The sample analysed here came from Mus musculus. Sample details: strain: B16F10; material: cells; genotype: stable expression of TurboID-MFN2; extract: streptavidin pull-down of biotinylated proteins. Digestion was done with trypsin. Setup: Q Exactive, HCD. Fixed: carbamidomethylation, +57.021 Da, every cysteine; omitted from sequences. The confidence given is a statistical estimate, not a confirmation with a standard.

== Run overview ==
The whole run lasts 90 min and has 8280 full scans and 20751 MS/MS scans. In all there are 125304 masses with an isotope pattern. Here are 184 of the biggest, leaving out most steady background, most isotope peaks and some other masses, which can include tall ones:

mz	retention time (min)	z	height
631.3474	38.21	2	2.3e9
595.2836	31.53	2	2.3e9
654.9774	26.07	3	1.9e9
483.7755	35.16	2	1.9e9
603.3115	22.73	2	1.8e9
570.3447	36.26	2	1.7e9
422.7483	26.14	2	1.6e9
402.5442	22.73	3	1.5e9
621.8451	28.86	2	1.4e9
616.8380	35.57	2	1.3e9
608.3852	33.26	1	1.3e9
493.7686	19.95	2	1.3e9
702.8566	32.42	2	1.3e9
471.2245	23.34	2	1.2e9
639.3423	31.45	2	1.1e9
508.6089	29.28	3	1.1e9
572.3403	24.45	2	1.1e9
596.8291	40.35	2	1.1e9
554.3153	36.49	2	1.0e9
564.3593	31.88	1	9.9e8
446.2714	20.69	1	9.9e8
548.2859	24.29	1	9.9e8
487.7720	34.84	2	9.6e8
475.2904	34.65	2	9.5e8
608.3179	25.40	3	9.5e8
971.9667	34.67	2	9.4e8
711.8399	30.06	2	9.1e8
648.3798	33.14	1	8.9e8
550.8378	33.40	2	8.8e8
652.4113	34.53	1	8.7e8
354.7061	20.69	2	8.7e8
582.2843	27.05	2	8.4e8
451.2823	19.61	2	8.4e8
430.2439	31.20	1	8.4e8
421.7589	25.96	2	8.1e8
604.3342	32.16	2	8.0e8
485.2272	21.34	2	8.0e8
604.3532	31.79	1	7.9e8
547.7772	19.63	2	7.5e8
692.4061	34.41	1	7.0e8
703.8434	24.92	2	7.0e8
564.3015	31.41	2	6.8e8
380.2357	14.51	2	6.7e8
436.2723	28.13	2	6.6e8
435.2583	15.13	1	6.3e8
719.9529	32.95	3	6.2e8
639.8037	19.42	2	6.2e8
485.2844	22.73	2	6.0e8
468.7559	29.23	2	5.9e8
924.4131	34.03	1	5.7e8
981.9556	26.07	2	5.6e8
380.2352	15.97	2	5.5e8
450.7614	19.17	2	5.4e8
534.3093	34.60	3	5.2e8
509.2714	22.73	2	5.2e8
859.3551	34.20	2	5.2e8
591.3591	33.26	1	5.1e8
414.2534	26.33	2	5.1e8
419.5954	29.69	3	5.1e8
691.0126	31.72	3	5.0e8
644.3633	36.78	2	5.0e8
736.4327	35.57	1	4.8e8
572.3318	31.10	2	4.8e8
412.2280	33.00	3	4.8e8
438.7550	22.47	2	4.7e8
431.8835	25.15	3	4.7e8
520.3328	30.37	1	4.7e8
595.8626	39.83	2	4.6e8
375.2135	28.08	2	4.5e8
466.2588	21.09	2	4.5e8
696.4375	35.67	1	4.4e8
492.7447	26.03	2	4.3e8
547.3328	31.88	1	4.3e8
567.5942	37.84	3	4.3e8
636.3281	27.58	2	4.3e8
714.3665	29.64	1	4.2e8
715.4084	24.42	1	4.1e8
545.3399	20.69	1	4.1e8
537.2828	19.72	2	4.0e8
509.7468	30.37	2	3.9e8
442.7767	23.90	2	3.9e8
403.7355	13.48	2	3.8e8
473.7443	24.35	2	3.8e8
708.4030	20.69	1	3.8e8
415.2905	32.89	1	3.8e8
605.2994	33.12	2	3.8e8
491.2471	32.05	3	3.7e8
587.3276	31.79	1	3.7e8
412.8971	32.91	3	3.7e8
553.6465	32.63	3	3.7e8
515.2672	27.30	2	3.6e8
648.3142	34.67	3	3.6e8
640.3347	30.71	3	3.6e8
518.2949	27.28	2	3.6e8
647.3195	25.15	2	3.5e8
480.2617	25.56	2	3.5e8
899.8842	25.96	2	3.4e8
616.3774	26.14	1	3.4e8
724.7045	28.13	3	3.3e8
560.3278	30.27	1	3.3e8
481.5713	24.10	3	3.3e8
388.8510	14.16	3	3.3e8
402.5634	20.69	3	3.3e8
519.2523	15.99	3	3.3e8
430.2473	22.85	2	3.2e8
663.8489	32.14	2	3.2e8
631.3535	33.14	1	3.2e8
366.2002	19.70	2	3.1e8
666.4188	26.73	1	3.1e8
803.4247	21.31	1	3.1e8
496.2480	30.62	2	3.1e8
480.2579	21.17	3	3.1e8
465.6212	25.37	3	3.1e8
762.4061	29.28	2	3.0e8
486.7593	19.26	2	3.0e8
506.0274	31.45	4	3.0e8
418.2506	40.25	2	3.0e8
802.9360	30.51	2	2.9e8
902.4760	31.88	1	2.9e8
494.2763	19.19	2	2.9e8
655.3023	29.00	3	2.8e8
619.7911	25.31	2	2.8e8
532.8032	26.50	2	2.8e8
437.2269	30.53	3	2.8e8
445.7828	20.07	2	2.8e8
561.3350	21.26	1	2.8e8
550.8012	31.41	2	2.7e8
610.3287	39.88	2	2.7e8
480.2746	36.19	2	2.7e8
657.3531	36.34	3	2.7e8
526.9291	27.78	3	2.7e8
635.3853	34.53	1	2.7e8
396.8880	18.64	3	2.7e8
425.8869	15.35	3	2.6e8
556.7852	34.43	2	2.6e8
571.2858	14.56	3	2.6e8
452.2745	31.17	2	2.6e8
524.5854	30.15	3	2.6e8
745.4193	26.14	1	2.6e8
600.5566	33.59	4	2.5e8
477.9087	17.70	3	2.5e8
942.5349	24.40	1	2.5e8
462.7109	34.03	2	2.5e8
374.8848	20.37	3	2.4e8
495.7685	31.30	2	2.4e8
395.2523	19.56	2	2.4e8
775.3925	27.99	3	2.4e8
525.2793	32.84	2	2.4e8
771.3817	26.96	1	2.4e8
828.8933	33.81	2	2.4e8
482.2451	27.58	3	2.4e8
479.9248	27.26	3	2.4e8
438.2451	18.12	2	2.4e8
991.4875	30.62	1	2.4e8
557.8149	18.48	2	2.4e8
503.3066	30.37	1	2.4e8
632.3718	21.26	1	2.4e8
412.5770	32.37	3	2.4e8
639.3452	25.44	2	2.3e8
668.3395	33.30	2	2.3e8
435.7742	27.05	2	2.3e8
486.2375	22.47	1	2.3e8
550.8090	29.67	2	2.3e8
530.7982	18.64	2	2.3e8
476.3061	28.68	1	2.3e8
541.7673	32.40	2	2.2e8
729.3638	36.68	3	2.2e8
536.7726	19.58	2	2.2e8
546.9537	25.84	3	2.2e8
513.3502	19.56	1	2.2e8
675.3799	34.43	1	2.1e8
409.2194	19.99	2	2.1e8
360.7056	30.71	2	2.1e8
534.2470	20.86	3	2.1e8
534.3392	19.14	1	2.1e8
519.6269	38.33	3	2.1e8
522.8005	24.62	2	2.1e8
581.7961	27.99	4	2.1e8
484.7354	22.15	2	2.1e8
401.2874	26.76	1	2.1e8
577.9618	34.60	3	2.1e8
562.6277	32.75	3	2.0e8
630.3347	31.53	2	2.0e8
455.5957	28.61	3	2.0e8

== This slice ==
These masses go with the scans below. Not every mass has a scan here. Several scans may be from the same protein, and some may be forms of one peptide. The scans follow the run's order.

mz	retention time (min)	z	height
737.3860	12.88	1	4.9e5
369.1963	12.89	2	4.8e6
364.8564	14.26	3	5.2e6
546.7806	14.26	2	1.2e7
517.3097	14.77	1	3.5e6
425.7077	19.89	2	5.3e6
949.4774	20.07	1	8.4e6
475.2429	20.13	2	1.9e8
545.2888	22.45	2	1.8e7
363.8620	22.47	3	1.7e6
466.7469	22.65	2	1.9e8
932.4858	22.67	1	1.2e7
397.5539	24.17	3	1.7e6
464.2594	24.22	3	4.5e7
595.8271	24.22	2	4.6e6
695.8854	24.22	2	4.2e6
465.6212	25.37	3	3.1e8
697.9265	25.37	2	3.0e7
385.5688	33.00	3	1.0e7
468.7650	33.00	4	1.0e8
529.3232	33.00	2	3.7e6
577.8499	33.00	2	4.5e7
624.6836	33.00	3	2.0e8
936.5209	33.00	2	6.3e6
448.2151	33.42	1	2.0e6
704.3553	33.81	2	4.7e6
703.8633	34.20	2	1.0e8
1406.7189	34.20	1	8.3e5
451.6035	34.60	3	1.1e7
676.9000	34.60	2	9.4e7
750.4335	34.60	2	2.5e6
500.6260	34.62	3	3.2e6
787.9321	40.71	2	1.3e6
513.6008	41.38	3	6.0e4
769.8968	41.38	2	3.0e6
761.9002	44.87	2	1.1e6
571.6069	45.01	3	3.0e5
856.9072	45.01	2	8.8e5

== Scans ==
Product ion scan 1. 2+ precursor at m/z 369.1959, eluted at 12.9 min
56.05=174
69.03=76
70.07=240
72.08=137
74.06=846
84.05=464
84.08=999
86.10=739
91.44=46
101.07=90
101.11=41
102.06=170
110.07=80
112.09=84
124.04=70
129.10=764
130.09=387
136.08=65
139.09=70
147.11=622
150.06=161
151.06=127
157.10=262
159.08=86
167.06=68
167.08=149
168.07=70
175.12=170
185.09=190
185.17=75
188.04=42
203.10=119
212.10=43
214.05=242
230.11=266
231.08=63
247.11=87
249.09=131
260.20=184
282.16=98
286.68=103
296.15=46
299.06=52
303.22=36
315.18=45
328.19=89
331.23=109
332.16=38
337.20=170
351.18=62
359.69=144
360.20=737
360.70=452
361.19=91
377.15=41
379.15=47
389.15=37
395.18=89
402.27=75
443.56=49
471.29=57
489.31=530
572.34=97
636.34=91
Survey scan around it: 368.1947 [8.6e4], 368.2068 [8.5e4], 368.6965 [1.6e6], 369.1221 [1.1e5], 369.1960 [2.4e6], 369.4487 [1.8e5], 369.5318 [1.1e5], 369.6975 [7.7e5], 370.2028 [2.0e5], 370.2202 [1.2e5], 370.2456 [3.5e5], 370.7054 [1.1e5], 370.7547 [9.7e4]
Sequence: TM[Oxidation]SAALK [0.99]
Source protein: Lipoamide acyltransferase component of branched-chain alpha-keto acid dehydrogenase complex, mitochondrial (Dbt, P53395)
Assignments: a1 74.06; imm K-NH3 84.08; imm L/I 86.10; imm K 101.11; y1-H2O 129.10; y1-NH3 130.09; y1 147.11; b2-CH4SO 185.09; int SAA-H2O 212.10; int SAA 230.11; b2-H2O 231.08; b2 249.09; y2 260.20; y3 331.23; precursor-CH4SO(2+) 337.20; int M[Oxidation]SAA 377.15; b4-H2O 389.15; y4 402.27; y5-H2O 471.29; y5 489.31; y6-CH4SO 572.34; y6 636.34

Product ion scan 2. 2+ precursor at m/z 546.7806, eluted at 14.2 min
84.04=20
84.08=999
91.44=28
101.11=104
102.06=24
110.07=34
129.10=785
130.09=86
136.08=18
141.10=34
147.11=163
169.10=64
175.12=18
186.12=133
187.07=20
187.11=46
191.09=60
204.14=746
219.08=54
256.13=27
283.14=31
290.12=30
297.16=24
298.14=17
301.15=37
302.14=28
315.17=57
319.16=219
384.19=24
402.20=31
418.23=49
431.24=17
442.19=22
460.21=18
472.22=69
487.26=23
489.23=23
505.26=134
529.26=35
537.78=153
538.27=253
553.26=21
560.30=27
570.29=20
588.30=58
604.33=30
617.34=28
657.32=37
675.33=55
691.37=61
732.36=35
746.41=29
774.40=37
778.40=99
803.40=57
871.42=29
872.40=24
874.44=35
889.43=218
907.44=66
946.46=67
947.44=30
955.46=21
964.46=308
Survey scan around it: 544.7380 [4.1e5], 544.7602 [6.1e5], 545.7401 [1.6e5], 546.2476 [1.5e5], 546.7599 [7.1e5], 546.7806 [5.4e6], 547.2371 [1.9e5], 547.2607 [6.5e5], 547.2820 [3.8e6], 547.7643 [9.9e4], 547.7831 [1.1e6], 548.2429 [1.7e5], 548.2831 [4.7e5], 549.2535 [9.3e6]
Sequence: KGESSVSVDGK [0.99]
Source protein: AP-3 complex subunit delta-1 (Ap3d1, O54774)
Assignments: imm E-H2O 84.04; imm K-NH3 84.08; a1 101.11; imm E 102.06; y1-H2O 129.10; y1-NH3 130.09; y1 147.11; b2-NH3 169.10; b2 186.12; int GE 187.07; y2-NH3 187.11; y2 204.14; b3-H2O 297.16; b3-NH3 298.14; y3-H2O 301.15; y3-NH3 302.14; b3 315.17; y3 319.16; b4-H2O 384.19; b4 402.20; y4 418.23; y5-H2O 487.26; b5 489.23; y5 505.26; precursor-H2O(2+) 537.78; precursor-NH3(2+) 538.27; a6 560.30; b6-H2O 570.29; b6 588.30; y6 604.33; b7-H2O 657.32; b7 675.33; y7 691.37; a8 746.41; b8 774.40; y8 778.40; b9-H2O 871.42; b9-NH3 872.40; b9 889.43; y9 907.44; b10 946.46; y10-NH3 947.44; y10 964.46
Looks chimeric with: M[Oxidation]AAADSVQQR [z=2] - y1 175.12; b2 219.08; b3 290.12; y3 431.24; y5 617.34; y6 732.36; y7 803.40; y8 874.44

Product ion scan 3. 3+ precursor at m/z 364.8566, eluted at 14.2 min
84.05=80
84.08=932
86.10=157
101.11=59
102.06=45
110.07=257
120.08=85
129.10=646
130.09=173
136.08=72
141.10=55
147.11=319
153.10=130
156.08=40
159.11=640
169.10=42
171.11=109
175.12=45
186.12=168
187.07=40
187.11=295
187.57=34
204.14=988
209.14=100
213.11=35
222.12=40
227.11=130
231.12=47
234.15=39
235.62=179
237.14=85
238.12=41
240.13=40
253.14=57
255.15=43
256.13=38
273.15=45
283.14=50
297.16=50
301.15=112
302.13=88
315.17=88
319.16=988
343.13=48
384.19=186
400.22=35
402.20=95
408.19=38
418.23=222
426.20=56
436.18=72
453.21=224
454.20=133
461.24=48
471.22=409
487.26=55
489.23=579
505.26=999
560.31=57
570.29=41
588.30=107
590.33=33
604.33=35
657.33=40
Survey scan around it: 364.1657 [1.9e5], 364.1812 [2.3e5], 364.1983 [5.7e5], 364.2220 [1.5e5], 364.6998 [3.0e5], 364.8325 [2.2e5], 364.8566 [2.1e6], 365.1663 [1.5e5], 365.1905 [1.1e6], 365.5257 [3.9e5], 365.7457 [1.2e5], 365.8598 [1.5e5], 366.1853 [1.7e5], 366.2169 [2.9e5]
Same neutral mass as scan 2, in a different charge state and at about the same time. The peaks in common include that scan's b5, b6, y1, y2, y3, y4, y5 and y6.
Sequence: KGESSVSVDGK [0.99]
Source protein: AP-3 complex subunit delta-1 (Ap3d1, O54774)
Assignments: imm E-H2O 84.05; imm K-NH3 84.08; a1 101.11; imm E 102.06; y1-H2O 129.10; y1-NH3 130.09; y1 147.11; b2-NH3 169.10; b2 186.12; int GE 187.07; y2-NH3 187.11; y2 204.14; y5(2+) 253.14; b3-H2O 297.16; y3-H2O 301.15; y3-NH3 302.13; b3 315.17; y3 319.16; b4-H2O 384.19; y4-H2O 400.22; b4 402.20; y4 418.23; a5 461.24; b5-H2O 471.22; y5-H2O 487.26; b5 489.23; y5 505.26; a6 560.31; b6-H2O 570.29; b6 588.30; y6 604.33; b7-H2O 657.33

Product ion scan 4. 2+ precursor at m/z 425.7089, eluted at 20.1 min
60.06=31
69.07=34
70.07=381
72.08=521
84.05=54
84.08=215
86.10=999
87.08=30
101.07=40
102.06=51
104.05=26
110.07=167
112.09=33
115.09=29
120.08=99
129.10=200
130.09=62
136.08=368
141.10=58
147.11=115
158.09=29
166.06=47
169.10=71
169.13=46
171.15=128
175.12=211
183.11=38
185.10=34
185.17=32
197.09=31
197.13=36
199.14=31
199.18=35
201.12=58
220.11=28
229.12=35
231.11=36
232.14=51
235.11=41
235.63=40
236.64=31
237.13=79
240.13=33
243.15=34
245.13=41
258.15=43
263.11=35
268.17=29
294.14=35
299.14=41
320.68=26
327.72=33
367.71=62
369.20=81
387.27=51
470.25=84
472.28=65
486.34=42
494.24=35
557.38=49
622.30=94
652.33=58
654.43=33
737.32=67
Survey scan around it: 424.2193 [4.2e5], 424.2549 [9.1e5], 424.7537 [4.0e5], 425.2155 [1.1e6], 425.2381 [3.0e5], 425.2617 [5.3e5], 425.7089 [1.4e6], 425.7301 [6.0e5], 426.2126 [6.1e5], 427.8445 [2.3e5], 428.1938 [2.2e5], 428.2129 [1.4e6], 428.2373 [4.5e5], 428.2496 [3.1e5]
Sequence: IDGATMSR [0.55]; else none of these [0.45]
Source protein: Lipoamide acyltransferase component of branched-chain alpha-keto acid dehydrogenase complex, mitochondrial (Dbt, P53395), if the peptide is right
Assignments: imm L/I 86.10; imm M 104.05; imm R-NH3 112.09; y1-NH3 158.09; y1 175.12; a2 201.12; b2 229.12; y2-NH3 245.13; a3 258.15; y4 494.24; y6 622.30; y7 737.32

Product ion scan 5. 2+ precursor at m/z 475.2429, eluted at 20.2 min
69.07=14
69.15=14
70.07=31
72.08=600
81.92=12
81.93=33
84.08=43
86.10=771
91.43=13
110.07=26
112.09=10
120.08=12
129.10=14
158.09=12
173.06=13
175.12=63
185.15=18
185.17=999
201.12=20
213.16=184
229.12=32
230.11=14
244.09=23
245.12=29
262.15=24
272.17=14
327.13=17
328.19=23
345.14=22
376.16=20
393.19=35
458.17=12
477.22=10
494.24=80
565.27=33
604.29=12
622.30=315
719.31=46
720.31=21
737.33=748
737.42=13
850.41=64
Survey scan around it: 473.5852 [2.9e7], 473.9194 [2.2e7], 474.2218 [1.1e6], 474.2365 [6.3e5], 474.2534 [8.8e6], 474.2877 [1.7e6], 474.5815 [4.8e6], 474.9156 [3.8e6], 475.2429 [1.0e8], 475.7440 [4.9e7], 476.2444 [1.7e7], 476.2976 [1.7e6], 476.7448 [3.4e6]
Sequence: VIDGATMSR [0.99]
Source protein: Lipoamide acyltransferase component of branched-chain alpha-keto acid dehydrogenase complex, mitochondrial (Dbt, P53395)
Assignments: imm V 72.08; imm L/I 86.10; imm R-NH3 112.09; y1-NH3 158.09; int DG 173.06; y1 175.12; a2 185.17; int ID-CO 201.12; b2 213.16; int ID 229.12; int GAT 230.11; int DGA 244.09; y2-NH3 245.12; y2 262.15; b3 328.19; int DGAT 345.14; y3-NH3 376.16; y3 393.19; y4-NH3 477.22; y4 494.24; y5 565.27; y6-H2O 604.29; y6 622.30; y7-H2O 719.31; y7 737.33; y8 850.41

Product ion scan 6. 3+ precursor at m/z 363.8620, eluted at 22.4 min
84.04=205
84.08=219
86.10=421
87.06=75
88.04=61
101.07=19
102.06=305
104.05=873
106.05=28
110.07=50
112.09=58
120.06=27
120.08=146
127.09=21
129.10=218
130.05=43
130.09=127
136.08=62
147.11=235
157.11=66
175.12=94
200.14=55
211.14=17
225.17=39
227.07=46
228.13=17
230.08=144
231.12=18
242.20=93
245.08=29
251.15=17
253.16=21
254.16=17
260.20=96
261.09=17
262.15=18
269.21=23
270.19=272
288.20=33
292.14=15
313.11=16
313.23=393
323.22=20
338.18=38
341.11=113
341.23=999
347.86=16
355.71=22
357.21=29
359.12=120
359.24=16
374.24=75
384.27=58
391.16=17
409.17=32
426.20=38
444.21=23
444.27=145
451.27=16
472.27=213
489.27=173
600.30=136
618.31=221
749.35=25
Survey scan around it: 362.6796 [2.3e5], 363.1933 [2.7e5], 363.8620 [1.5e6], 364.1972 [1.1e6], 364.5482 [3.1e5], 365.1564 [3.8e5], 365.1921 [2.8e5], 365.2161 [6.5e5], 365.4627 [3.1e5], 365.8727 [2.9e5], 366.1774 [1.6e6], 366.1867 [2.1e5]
Sequence: RLAMEN[Deamidated]NIK [0.98]
Source protein: Lipoamide acyltransferase component of branched-chain alpha-keto acid dehydrogenase complex, mitochondrial (Dbt, P53395)
Assignments: imm E-H2O 84.04; imm K-NH3 84.08; imm L/I 86.10; imm N 87.06; imm E 102.06; imm M 104.05; imm R-NH3 112.09; b2-NH3(2+) 127.09; y1-H2O 129.10; y1-NH3 130.09; y1 147.11; int NI-CO 200.14; int EN[Deamidated]-H2O 227.07; int NI 228.13; int N[Deamidated]N 230.08; a2 242.20; int EN[Deamidated] 245.08; b2-NH3 253.16; y2 260.20; int ME 261.09; b2 270.19; a3 313.23; b3-H2O 323.22; int EN[Deamidated]N-H2O 341.11; b3 341.23; y3-NH3 357.21; int EN[Deamidated]N 359.12; y3 374.24; a4 444.27; b4 472.27; y4 489.27; y5-H2O 600.30; y5 618.31; y6 749.35

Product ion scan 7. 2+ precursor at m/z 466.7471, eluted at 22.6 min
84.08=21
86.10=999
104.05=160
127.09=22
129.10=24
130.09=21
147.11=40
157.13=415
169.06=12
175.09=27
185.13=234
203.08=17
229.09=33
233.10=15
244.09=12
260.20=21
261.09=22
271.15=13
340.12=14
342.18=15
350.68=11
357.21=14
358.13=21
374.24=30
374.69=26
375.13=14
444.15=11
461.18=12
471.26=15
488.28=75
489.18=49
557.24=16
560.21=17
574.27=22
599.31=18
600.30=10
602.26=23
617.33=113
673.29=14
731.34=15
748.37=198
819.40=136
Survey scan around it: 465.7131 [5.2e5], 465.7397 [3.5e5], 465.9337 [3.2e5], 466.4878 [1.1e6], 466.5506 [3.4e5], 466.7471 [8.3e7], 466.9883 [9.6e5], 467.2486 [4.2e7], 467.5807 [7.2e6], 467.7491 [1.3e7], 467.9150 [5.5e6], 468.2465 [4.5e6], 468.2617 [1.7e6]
Compared with scan 6, this peptide measures about 157.08 Da lighter. Shared peaks include scan 6's y1, y2 and y3.
Sequence: LAMENNIK [0.99]
Source protein: Lipoamide acyltransferase component of branched-chain alpha-keto acid dehydrogenase complex, mitochondrial (Dbt, P53395)
Assignments: imm K-NH3 84.08; imm L/I 86.10; imm M 104.05; y1-H2O 129.10; y1-NH3 130.09; y1 147.11; a2 157.13; int AM-CO 175.09; b2 185.13; int AM 203.08; int NN 229.09; int ME-CO 233.10; int EN 244.09; y2 260.20; int ME 261.09; int ENN-H2O 340.12; int NNI 342.18; y3-NH3 357.21; int ENN 358.13; y3 374.24; y6(2+) 374.69; int MEN 375.13; y4 488.28; int MENN 489.18; y5-H2O 599.31; y5-NH3 600.30; y5 617.33; b6 673.29; y6-NH3 731.34; y6 748.37; y7 819.40

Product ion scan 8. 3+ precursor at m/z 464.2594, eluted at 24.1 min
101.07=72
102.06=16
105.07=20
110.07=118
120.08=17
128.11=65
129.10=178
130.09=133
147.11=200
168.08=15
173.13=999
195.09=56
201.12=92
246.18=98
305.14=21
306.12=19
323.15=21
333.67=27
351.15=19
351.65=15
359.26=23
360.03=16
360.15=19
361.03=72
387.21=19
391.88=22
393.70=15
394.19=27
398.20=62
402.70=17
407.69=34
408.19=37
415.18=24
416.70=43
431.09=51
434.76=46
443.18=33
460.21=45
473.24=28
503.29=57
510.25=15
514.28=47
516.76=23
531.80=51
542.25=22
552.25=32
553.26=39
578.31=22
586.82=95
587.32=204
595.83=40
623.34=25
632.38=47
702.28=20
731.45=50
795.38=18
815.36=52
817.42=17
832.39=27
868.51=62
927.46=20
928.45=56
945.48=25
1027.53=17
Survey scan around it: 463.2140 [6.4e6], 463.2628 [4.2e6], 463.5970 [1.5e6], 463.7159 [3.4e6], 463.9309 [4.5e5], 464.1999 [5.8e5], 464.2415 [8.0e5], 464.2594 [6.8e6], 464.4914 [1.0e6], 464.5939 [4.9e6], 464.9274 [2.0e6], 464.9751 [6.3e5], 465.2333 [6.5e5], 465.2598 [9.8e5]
Sequence: SIQGHHVCLLVK [0.99]
Source protein: AP-3 complex subunit delta-1 (Ap3d1, O54774)
Assignments: imm Q 101.07; imm H 110.07; y1-H2O 129.10; y1-NH3 130.09; y1 147.11; a2 173.13; int GH 195.09; b2 201.12; y2 246.18; int QGH 323.15; y3 359.26; int CLL 387.21; y7(2+) 434.76; b8(2+) 460.21; y8(2+) 503.29; int HVCL 510.25; b9(2+) 516.76; y9(2+) 531.80; y10-NH3(2+) 587.32; y10(2+) 595.83; y5 632.38; y6 731.45; y7 868.51

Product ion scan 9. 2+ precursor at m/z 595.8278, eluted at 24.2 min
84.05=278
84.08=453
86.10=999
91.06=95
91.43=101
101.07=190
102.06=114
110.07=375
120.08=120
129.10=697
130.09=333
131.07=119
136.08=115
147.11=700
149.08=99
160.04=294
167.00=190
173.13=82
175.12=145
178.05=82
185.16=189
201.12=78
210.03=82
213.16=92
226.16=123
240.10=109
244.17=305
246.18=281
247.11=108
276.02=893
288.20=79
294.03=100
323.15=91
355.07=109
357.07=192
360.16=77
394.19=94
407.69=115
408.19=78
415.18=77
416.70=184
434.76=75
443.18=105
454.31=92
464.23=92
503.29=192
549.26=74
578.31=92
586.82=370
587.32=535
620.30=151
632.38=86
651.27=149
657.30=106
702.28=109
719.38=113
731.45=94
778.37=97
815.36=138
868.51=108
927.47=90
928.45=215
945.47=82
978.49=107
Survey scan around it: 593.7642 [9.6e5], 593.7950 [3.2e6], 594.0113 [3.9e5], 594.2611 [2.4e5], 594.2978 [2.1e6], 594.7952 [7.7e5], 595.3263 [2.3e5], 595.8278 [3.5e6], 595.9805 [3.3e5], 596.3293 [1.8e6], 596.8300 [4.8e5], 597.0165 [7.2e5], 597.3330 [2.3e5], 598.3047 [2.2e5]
Against scan 8, this peptide measures about 200.12 Da lighter. The two peak together, so the shorter may have broken off the longer in the ion source. Shared peaks include that scan's y1, y2, y5, y6, y7, y7(2+) and y8(2+). Moved by the same mass, divided by the ion's charge: scan 8's b8(2+) to 360.16 (b6(2+) here), b9(2+) to 416.70 (b7(2+) here).
Sequence: QGHHVCLLVK [0.99]
Source protein: AP-3 complex subunit delta-1 (Ap3d1, O54774)
Assignments: imm Q-NH3 84.05; imm K-NH3 84.08; imm L/I 86.10; a1 101.07; imm H 110.07; y1-H2O 129.10; y1-NH3 130.09; y1 147.11; int LV-CO 185.16; int LV 213.16; y2 246.18; b3 323.15; b6(2+) 360.16; b7-H2O(2+) 407.69; b7-NH3(2+) 408.19; b7(2+) 416.70; y7(2+) 434.76; b4-NH3 443.18; b8-H2O(2+) 464.23; y8(2+) 503.29; precursor-H2O(2+) 586.82; precursor-NH3(2+) 587.32; y5 632.38; b6-NH3 702.28; y6 731.45; b7-NH3 815.36; y7 868.51; b8-NH3 928.45; b8 945.47

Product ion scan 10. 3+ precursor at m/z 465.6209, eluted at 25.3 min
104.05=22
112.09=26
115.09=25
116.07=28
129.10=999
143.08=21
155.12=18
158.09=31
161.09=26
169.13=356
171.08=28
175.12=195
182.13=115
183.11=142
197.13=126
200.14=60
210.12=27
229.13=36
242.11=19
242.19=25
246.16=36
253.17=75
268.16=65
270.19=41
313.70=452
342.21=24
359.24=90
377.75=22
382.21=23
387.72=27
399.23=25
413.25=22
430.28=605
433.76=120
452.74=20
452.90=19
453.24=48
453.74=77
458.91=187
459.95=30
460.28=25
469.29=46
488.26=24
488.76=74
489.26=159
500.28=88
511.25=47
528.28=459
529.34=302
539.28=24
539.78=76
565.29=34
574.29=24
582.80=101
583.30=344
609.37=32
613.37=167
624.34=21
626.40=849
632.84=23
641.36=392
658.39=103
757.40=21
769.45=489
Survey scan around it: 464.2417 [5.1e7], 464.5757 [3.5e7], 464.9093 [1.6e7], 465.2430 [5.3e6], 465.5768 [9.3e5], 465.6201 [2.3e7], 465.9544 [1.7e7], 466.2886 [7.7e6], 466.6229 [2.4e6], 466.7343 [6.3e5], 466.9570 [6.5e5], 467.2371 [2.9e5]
Sequence: LREELKPVALAR [0.99]
Source protein: Lipoamide acyltransferase component of branched-chain alpha-keto acid dehydrogenase complex, mitochondrial (Dbt, P53395)
Assignments: imm R-NH3 112.09; y1-NH3 158.09; int PV-CO 169.13; y1 175.12; int PV 197.13; y2-NH3 229.13; int LK 242.19; y2 246.16; b2-NH3 253.17; int PVA 268.16; b2 270.19; y6(2+) 313.70; y3-NH3 342.21; y3 359.24; y7(2+) 377.75; b3-NH3 382.21; b3 399.23; y4-NH3 413.25; y4 430.28; b7(2+) 433.76; a4 500.28; b4-NH3 511.25; b4 528.28; y5 529.34; y6-NH3 609.37; a5 613.37; b5-NH3 624.34; y6 626.40; b5 641.36; b6 769.45

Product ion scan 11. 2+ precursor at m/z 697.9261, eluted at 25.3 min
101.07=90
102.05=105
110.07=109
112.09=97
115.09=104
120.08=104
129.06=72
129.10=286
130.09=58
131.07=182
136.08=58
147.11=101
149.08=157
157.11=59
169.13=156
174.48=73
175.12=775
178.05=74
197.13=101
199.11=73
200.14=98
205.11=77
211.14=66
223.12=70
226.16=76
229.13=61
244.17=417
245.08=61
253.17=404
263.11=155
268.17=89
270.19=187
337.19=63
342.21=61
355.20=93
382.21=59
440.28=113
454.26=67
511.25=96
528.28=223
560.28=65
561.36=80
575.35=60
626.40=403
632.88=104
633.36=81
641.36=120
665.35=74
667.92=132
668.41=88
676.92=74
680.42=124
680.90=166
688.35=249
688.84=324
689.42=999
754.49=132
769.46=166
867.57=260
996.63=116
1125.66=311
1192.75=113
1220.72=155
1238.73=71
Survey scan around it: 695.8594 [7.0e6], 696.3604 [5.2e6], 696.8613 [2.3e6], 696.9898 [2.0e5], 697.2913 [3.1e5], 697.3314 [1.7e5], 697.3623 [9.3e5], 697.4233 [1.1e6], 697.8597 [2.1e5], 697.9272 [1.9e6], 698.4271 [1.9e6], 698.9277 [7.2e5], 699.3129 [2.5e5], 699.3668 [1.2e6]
Same neutral mass as scan 10, in a different charge state and at about the same time. Shared peaks include that scan's b2, b4, b5, b6, y1 and y6.
Sequence: LREELKPVALAR [0.99]
Source protein: Lipoamide acyltransferase component of branched-chain alpha-keto acid dehydrogenase complex, mitochondrial (Dbt, P53395)
Assignments: imm E 102.05; imm R-NH3 112.09; y1-H2O 157.11; int PV-CO 169.13; y1 175.12; int PV 197.13; int KP 226.16; y2-NH3 229.13; b2-NH3 253.17; int PVA 268.17; b2 270.19; y3-NH3 342.21; b3-NH3 382.21; b4-NH3 511.25; b4 528.28; b10(2+) 575.35; y6 626.40; y11-NH3(2+) 632.88; b5 641.36; precursor-NH3(2+) 689.42; y7 754.49; b6 769.46; y8 867.57; y9 996.63; y10 1125.66; a11 1192.75; b11 1220.72

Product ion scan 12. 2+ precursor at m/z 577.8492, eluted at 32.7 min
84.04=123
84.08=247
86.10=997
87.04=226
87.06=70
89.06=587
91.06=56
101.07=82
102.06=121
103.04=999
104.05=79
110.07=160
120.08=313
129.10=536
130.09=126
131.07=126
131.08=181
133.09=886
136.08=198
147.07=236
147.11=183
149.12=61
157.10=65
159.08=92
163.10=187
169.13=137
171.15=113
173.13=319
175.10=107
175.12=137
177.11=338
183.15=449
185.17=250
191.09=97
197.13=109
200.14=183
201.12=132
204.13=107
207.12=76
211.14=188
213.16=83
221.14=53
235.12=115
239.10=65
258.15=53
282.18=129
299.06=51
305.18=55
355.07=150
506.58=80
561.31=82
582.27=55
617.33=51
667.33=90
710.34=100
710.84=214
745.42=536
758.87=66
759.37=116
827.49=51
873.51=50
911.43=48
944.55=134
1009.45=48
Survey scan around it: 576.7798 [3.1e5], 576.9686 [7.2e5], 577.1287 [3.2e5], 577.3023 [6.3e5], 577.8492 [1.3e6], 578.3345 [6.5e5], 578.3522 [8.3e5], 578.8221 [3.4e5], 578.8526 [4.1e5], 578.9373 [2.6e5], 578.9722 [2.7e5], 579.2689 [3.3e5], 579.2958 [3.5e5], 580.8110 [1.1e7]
Sequence: PIAKPPVFTGK [0.85]; else none of these [0.15]
Source protein: Lipoamide acyltransferase component of branched-chain alpha-keto acid dehydrogenase complex, mitochondrial (Dbt, P53395)
Assignments: imm K-NH3 84.08; imm L/I 86.10; imm F 120.08; y1-H2O 129.10; y1-NH3 130.09; y1 147.11; a2 183.15; y2 204.13; b2 211.14; b3 282.18; y3 305.18; y7 745.42; y9 944.55

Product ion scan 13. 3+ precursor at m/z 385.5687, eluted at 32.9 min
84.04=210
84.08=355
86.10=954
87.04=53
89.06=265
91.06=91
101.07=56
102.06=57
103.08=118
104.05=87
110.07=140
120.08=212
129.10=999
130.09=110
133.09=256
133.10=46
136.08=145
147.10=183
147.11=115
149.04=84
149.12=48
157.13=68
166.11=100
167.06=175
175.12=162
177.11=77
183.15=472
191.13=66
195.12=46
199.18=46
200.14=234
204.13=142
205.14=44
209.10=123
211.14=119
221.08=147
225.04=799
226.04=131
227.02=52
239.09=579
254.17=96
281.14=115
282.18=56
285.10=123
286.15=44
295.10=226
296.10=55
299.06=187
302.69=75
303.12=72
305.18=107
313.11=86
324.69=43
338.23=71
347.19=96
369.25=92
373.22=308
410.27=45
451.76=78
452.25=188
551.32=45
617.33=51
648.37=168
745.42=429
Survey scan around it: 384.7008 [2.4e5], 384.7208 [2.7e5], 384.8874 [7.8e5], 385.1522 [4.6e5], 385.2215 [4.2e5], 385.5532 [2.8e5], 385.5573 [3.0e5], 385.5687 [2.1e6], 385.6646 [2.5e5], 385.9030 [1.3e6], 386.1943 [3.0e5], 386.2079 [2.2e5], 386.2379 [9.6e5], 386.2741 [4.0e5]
Same neutral mass as scan 12, at another charge and at about the same time. Recurring here: scan 12's b2, b3, y1, y2, y3 and y7.
Sequence: PIAKPPVFTGK [0.99]
Source protein: Lipoamide acyltransferase component of branched-chain alpha-keto acid dehydrogenase complex, mitochondrial (Dbt, P53395)
Assignments: imm K-NH3 84.08; imm L/I 86.10; imm F 120.08; y1-H2O 129.10; y1-NH3 130.09; y1 147.11; a2 183.15; y2 204.13; b2 211.14; b5(2+) 254.17; b3 282.18; b6(2+) 302.69; y3 305.18; y6(2+) 324.69; y7(2+) 373.22; b4 410.27; y4 452.25; y5 551.32; y6 648.37; y7 745.42

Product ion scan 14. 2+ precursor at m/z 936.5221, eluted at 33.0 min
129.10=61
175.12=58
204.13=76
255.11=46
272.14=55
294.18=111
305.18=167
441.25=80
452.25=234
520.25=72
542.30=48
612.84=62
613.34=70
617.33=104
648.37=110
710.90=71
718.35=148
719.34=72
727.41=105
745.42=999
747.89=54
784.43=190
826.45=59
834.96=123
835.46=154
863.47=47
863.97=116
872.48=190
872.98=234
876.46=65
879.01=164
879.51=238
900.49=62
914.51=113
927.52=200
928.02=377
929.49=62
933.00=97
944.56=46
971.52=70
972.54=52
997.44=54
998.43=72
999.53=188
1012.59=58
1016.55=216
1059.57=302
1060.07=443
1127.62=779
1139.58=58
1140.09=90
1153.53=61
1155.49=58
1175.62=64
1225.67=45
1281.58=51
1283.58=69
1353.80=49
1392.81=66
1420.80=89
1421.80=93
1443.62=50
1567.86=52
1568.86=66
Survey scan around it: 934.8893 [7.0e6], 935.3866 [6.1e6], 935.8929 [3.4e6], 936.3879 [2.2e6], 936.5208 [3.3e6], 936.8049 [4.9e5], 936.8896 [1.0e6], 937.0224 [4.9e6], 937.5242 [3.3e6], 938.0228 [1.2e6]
Against scan 13, this peptide measures about 717.35 Da heavier. The two peak together, so the shorter may have broken off the longer in the ion source. Shared peaks include scan 13's y2, y3, y4, y6 and y7. Shifted by that mass, divided by the ion's charge: that scan's b3 to 999.53 (b9 here), b4 to 1127.62 (b10 here), b5(2+) to 612.84 (b11(2+) here).
Sequence: DRTFPTPIAKPPVFTGK [0.99]
Source protein: Lipoamide acyltransferase component of branched-chain alpha-keto acid dehydrogenase complex, mitochondrial (Dbt, P53395)
Assignments: y1-H2O 129.10; y2 204.13; b2-NH3 255.11; b2 272.14; int PPV 294.18; y3 305.18; int PPVF 441.25; y4 452.25; b4 520.25; int PPVFT 542.30; b11(2+) 612.84; b11(2+) M+1 613.34; y6 648.37; b13(2+) 710.90; b6 718.35; y7-H2O 727.41; y7 745.42; b14(2+) 784.43; b15-NH3(2+) 826.45; b15(2+) 834.96; b15(2+) M+1 835.46; b16(2+) 863.47; y16(2+) 879.01; y16(2+) M+1 879.51; precursor-H2O(2+) 927.52; precursor-NH3(2+) 928.02; y9 944.56; a9 971.52; b9 999.53; b10 1127.62; b13 1420.80; b13 M+1 1421.80; b14 1567.86; b14 M+1 1568.86

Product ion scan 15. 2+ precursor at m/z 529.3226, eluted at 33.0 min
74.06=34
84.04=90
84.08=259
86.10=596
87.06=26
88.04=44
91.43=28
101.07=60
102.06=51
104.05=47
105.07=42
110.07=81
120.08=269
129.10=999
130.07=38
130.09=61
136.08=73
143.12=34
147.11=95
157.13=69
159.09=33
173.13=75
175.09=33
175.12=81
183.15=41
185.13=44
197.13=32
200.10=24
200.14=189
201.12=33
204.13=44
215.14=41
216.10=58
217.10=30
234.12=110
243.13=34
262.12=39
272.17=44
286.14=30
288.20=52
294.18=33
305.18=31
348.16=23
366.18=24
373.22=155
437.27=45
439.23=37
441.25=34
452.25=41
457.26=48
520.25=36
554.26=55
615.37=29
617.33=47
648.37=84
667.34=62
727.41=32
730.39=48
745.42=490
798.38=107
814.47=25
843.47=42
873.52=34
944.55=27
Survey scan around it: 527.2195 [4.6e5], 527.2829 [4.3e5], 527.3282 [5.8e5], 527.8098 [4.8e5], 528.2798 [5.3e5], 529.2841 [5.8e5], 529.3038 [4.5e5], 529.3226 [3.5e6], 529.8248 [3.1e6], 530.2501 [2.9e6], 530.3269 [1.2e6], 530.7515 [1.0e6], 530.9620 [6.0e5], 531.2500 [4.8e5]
Compared with scan 12, the neutral mass is about 97.05 Da lighter. The two peak together, so the shorter may have broken off the longer in the ion source. The peaks in common include scan 12's y1, y2, y3, y7 and y9. Shifted by that mass: that scan's b3 to 185.13 (b2 here).
Sequence: IAKPPVFTGK [0.99]
Source protein: Lipoamide acyltransferase component of branched-chain alpha-keto acid dehydrogenase complex, mitochondrial (Dbt, P53395)
Assignments: imm T 74.06; imm K-NH3 84.08; imm L/I 86.10; imm F 120.08; y1-H2O 129.10; y1-NH3 130.09; y1 147.11; a2 157.13; b2 185.13; y2 204.13; int PPV 294.18; y3 305.18; y7(2+) 373.22; y8(2+) 437.27; int PPVF 441.25; y4 452.25; y6 648.37; y7-H2O 727.41; y7 745.42; y8 873.52; y9 944.55

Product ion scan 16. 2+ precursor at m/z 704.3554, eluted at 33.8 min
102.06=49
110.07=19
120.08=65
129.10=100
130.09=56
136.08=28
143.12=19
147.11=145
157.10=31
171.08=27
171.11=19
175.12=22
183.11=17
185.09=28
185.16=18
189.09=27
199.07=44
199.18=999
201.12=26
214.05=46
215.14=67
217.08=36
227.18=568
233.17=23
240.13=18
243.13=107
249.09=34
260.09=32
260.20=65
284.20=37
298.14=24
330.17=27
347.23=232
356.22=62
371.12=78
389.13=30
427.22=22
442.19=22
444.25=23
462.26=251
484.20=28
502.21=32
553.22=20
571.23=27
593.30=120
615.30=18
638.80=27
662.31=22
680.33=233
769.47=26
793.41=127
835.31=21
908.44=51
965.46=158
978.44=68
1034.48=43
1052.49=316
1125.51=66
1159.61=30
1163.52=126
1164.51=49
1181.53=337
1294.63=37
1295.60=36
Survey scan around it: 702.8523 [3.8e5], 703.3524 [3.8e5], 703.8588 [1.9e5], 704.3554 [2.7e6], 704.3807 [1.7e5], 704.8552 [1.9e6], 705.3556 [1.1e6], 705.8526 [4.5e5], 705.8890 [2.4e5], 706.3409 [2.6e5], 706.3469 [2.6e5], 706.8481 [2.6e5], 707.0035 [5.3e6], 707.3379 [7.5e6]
Sequence: LLESGDLSMN[Deamidated]SIK [0.99]
Source protein: AP-3 complex subunit delta-1 (Ap3d1, O54774)
Assignments: imm E 102.06; y1-H2O 129.10; y1-NH3 130.09; y1 147.11; int LS-H2O 183.11; int ES-CO 189.09; int ES-H2O 199.07; a2 199.18; int LS 201.12; int LE-CO 215.14; int ES 217.08; b2 227.18; int LE 243.13; int SGD 260.09; y2 260.20; int LES 330.17; y3 347.23; b3 356.22; int ESGD 389.13; y4-H2O 444.25; y4 462.26; y5 593.30; b6 615.30; y12-H2O(2+) 638.80; y6-H2O 662.31; y6 680.33; y7 793.41; y8 908.44; y9 965.46; y10-H2O 1034.48; y10 1052.49; y11-H2O 1163.52; y11-NH3 1164.51; y11 1181.53; y12 1294.63

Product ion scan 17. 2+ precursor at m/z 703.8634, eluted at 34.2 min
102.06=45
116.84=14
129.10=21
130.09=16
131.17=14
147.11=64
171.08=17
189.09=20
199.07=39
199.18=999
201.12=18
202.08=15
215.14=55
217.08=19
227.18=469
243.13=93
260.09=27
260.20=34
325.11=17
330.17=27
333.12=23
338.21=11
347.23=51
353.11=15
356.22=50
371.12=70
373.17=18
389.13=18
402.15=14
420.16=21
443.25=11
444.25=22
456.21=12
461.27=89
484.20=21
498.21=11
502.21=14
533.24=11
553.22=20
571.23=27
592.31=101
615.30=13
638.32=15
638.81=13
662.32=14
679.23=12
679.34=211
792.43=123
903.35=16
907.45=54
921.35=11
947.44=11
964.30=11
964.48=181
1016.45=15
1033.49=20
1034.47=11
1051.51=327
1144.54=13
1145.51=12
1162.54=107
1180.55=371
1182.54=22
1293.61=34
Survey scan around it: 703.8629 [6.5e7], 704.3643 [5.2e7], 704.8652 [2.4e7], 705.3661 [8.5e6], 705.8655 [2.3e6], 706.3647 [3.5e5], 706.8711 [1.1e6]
Against scan 16, the neutral mass is about 0.98 Da lighter. Shared peaks include scan 16's b2, b3, b6, y1, y2 and y3. Moved by the same mass: scan 16's y4 to 461.27, y5 to 592.31, y6 to 679.34, y7 to 792.43, y8 to 907.45.
Sequence: LLESGDLSMNSIK [0.99]
Source protein: AP-3 complex subunit delta-1 (Ap3d1, O54774)
Assignments: imm E 102.06; y1-H2O 129.10; y1-NH3 130.09; y1 147.11; int ES-CO 189.09; int ES-H2O 199.07; a2 199.18; int LS 201.12; int NS 202.08; int LE-CO 215.14; int ES 217.08; b2 227.18; int LE 243.13; int SGD 260.09; y2 260.20; int LES 330.17; int SMN 333.12; b3-H2O 338.21; y3 347.23; b3 356.22; int SGDL 373.17; int ESGD 389.13; int SMNS 420.16; b4 443.25; y4-NH3 444.25; y4 461.27; y5 592.31; b6 615.30; y12-H2O(2+) 638.32; y12-NH3(2+) 638.81; y6-NH3 662.32; y6 679.34; y7 792.43; y8 907.45; y9-NH3 947.44; y9 964.48; y10-H2O 1033.49; y10-NH3 1034.47; y10 1051.51; y11-H2O 1162.54; y11 1180.55

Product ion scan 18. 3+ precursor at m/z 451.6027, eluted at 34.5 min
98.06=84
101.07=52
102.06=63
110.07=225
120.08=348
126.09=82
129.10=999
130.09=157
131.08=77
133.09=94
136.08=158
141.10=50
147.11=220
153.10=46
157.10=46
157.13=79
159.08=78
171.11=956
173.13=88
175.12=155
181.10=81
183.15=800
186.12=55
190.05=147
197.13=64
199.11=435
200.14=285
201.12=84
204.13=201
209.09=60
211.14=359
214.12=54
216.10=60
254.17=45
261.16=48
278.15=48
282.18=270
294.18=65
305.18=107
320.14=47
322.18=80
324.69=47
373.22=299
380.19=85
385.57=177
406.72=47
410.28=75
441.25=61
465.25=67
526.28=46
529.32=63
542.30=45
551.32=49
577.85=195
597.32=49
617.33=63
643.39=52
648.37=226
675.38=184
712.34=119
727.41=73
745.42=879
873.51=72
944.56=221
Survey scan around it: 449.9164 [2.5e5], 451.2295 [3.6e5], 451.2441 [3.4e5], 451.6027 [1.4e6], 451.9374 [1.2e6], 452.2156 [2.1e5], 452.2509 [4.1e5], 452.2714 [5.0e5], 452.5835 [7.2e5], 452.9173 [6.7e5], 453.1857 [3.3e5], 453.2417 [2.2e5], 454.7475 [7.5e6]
Against scan 13, the neutral mass is about 198.10 Da heavier. The peaks in common include that scan's y1, y2, y3, y5, y6, y6(2+), y7 and y7(2+).
Sequence: PTPIAKPPVFTGK [0.99]
Source protein: Lipoamide acyltransferase component of branched-chain alpha-keto acid dehydrogenase complex, mitochondrial (Dbt, P53395)
Assignments: imm F 120.08; y1-H2O 129.10; y1-NH3 130.09; int TG-CO 131.08; y1 147.11; int TG 159.08; a2 171.11; b2-H2O 181.10; int PI-CO 183.15; y2-H2O 186.12; int PV 197.13; b2 199.11; int AK 200.14; y2 204.13; int PI 211.14; b3-H2O 278.15; int PIA 282.18; int PPV 294.18; y3 305.18; y6(2+) 324.69; y7(2+) 373.22; y11(3+) 385.57; int PIAK 410.28; int PPVF 441.25; y10(2+) 529.32; int PPVFT 542.30; y5 551.32; y11(2+) 577.85; y6 648.37; y7-H2O 727.41; y7 745.42; y8 873.51; y9 944.56

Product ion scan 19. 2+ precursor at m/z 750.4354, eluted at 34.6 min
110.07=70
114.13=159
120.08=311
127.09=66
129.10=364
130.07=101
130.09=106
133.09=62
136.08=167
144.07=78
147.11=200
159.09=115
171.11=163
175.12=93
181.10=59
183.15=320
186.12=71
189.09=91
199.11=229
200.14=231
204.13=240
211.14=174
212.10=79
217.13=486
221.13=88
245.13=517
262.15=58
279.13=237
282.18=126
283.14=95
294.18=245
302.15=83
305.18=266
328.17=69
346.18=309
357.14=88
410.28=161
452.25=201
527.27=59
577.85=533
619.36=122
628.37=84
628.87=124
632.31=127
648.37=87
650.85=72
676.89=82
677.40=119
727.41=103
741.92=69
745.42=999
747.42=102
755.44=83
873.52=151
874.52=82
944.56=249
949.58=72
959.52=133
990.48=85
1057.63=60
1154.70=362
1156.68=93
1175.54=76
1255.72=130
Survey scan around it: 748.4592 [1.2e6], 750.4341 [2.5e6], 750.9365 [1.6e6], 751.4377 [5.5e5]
Relative to scan 18, this peptide measures about 147.07 Da heavier. The two peak together, so the shorter may have broken off the longer in the ion source. Recurring here: that scan's y1, y2, y3, y6, y7, y8, y9 and y11(2+). Moved by the same mass: that scan's b2 to 346.18 (b3 here).
Sequence: FPTPIAKPPVFTGK [0.99]
Source protein: Lipoamide acyltransferase component of branched-chain alpha-keto acid dehydrogenase complex, mitochondrial (Dbt, P53395)
Assignments: imm F 120.08; y1-H2O 129.10; y1-NH3 130.09; y1 147.11; int PT-CO 171.11; int PT-H2O 181.10; int PI-CO 183.15; y2-H2O 186.12; int PT 199.11; int AK 200.14; y2 204.13; int PI 211.14; a2 217.13; b2 245.13; int PIA 282.18; int PPV 294.18; y3 305.18; b3-H2O 328.17; b3 346.18; int PIAK 410.28; y4 452.25; y11(2+) 577.85; y12-H2O(2+) 619.36; y12(2+) 628.37; y12(2+) M+1 628.87; y6 648.37; y13(2+) 676.89; y13(2+) M+1 677.40; y7-H2O 727.41; precursor-NH3(2+) 741.92; y7 745.42; b7 755.44; y8 873.52; y9 944.56; y10 1057.63; y11 1154.70; y12 1255.72

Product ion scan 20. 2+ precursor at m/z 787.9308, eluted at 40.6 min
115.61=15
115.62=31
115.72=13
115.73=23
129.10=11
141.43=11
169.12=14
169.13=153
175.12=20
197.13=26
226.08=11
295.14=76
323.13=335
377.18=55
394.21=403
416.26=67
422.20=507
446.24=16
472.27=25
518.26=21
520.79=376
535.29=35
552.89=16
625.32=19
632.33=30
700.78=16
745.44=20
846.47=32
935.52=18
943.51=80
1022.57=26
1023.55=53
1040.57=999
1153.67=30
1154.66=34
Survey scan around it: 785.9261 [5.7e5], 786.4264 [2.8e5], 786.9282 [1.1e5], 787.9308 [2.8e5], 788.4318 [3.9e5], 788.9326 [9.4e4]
Sequence: [Gln->pyro-Glu]-QNPVLPPTITDQIR [0.99]
Source protein: General transcription factor IIH subunit 4 (Gtf2h4, O70422)
Assignments: int PV-CO 169.13; y1 175.12; int PV 197.13; b2 226.08; a3 295.14; b3 323.13; a4 394.21; y3 416.26; b4 422.20; y8(2+) 472.27; b5-NH3 518.26; y9(2+) 520.79; b5 535.29; int PPTITD 625.32; b6 632.33; y7 846.47; b9 943.51; y9-H2O 1022.57; y9-NH3 1023.55; y9 1040.57; y10 1153.67

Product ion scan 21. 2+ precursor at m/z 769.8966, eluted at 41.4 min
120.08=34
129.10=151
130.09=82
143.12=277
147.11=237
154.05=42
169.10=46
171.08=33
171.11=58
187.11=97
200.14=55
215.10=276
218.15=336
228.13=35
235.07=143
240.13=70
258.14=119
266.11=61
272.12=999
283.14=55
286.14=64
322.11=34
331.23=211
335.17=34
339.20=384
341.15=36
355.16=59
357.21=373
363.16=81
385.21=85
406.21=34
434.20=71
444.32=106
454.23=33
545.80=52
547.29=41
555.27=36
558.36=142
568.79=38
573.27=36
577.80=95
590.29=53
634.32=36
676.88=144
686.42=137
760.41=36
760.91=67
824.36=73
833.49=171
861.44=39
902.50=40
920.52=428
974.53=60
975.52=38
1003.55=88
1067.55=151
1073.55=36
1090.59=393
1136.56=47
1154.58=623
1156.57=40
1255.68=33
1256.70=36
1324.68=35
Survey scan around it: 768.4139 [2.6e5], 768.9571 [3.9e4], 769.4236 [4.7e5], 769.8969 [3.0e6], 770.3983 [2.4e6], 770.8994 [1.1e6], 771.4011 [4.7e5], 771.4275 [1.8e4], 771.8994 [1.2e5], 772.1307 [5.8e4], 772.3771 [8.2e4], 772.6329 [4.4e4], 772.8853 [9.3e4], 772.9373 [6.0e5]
Sequence: VDGISM[Oxidation]SFQNLLAK [0.99]
Source protein: AP-3 complex subunit delta-1 (Ap3d1, O54774)
Assignments: imm F 120.08; y1-H2O 129.10; y1-NH3 130.09; int GI-CO 143.12; y1 147.11; int GI 171.11; a2 187.11; y2-H2O 200.14; b2 215.10; y2 218.15; int NL 228.13; int SM[Oxidation] 235.07; int GIS-H2O 240.13; int GIS 258.14; b3 272.12; int DGI 286.14; int SM[Oxidation]S 322.11; y3 331.23; a4 357.21; int SFQ 363.16; b4 385.21; y4 444.32; b5-H2O 454.23; y10-CH4SO(2+) 545.80; y5 558.36; y10-H2O(2+) 568.79; y10(2+) 577.80; y6 686.42; y7 833.49; y8-H2O 902.50; y8 920.52; y9-CH4SO 1003.55; y9 1067.55; y10-CH4SO 1090.59; y10 1154.58; y12 1324.68

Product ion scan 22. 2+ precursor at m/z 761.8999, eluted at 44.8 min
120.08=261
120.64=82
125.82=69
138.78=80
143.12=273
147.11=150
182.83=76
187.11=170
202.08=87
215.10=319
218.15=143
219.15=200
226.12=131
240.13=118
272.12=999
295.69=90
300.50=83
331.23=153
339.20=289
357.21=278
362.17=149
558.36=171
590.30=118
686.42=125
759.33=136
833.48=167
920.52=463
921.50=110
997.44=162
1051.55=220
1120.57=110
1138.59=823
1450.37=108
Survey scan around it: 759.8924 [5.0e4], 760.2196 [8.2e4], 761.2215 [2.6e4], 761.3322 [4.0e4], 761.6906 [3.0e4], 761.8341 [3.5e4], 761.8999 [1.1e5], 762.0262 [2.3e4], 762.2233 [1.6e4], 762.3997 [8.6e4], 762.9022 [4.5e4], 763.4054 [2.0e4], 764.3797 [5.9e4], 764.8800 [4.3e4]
Against scan 21, the neutral mass is about 15.99 Da lighter. Shared peaks include that scan's b3, y1, y2, y3, y5, y6, y7 and y8. Shifted by that mass: scan 21's y9 to 1051.55, y10 to 1138.59.
Sequence: VDGISMSFQNLLAK [0.99]
Source protein: AP-3 complex subunit delta-1 (Ap3d1, O54774)
Assignments: imm F 120.08; y1 147.11; a2 187.11; b2 215.10; y2 218.15; b3 272.12; y3 331.23; y5 558.36; y6 686.42; y7 833.48; y8 920.52; y9 1051.55; y10-H2O 1120.57; y10 1138.59

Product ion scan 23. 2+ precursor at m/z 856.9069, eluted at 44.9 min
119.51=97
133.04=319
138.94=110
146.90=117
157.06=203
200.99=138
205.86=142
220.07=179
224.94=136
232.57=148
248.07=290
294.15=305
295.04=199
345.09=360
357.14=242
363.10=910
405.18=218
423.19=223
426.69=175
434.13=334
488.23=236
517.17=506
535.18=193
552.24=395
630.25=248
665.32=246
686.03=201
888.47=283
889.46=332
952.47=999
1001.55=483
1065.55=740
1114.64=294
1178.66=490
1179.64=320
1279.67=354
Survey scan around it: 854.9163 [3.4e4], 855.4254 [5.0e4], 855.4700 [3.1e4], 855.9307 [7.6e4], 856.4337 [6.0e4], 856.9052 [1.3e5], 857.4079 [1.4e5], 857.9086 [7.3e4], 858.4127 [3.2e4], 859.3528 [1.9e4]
Sequence: CSDATLLSSLLEEM[Oxidation]K [0.99]
Source protein: AP-3 complex subunit delta-1 (Ap3d1, O54774)
Assignments: a1 133.04; a2 220.07; b2 248.07; y2 294.15; b3-H2O 345.09; b3 363.10; y3-H2O 405.18; y3 423.19; b4 434.13; y4-CH4SO 488.23; b5-H2O 517.17; b5 535.18; y4 552.24; b6-H2O 630.25; y5 665.32; y8-CH4SO 888.47; y8 952.47; y9-CH4SO 1001.55; y9 1065.55; y10-CH4SO 1114.64; y11 1279.67

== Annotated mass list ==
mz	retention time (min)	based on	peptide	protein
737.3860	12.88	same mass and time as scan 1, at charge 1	TM[Oxidation]SAALK	Dbt
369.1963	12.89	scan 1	TM[Oxidation]SAALK	Dbt
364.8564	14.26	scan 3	KGESSVSVDGK	Ap3d1
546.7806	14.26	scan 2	KGESSVSVDGK	Ap3d1
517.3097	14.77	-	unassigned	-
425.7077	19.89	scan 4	IDGATMSR (uncertain)	Dbt, if the peptide is right
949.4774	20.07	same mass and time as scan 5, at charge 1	VIDGATMSR	Dbt
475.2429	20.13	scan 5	VIDGATMSR	Dbt
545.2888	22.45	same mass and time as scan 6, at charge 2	RLAMEN[Deamidated]NIK	Dbt
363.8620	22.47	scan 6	RLAMEN[Deamidated]NIK	Dbt
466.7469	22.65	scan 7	LAMENNIK	Dbt
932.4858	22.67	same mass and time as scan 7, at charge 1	LAMENNIK	Dbt
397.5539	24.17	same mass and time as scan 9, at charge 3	QGHHVCLLVK	Ap3d1
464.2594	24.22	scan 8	SIQGHHVCLLVK	Ap3d1
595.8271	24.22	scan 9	QGHHVCLLVK	Ap3d1
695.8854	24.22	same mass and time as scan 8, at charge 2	SIQGHHVCLLVK	Ap3d1
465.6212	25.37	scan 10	LREELKPVALAR	Dbt
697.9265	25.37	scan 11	LREELKPVALAR	Dbt
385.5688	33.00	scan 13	PIAKPPVFTGK	Dbt
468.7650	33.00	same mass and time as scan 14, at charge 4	DRTFPTPIAKPPVFTGK	Dbt
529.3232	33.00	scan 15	IAKPPVFTGK	Dbt
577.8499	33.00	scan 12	PIAKPPVFTGK	Dbt
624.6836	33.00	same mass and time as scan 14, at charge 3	DRTFPTPIAKPPVFTGK	Dbt
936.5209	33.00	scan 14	DRTFPTPIAKPPVFTGK	Dbt
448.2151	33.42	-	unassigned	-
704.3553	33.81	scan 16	LLESGDLSMN[Deamidated]SIK	Ap3d1
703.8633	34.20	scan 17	LLESGDLSMNSIK	Ap3d1
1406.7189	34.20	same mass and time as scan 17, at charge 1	LLESGDLSMNSIK	Ap3d1
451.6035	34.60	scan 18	PTPIAKPPVFTGK	Dbt
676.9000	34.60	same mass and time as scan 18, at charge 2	PTPIAKPPVFTGK	Dbt
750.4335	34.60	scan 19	FPTPIAKPPVFTGK	Dbt
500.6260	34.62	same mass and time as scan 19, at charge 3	FPTPIAKPPVFTGK	Dbt
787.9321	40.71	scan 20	[Gln->pyro-Glu]-QNPVLPPTITDQIR	Gtf2h4
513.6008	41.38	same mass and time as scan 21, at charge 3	VDGISM[Oxidation]SFQNLLAK	Ap3d1
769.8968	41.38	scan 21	VDGISM[Oxidation]SFQNLLAK	Ap3d1
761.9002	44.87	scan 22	VDGISMSFQNLLAK	Ap3d1
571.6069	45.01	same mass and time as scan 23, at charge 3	CSDATLLSSLLEEM[Oxidation]K	Ap3d1
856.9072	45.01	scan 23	CSDATLLSSLLEEM[Oxidation]K	Ap3d1

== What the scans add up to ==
- Scans 1, 5, 6, 7, 10, 11, 12, 13, 14, 15, 18 and 19: 10 peptides of Lipoamide acyltransferase component of branched-chain alpha-keto acid dehydrogenase complex, mitochondrial (Dbt, P53395). These scans cover residues 179-187, 234-250, 266-272, 290-301 and 454-462 of its 482 residues. Scan 4 may belong here too.
- Scans 2, 3, 8, 9, 16, 17, 21, 22 and 23: 6 peptides of AP-3 complex subunit delta-1 (Ap3d1, O54774). These scans cover residues 1107-1133 and 1156-1193 of its 1199 residues.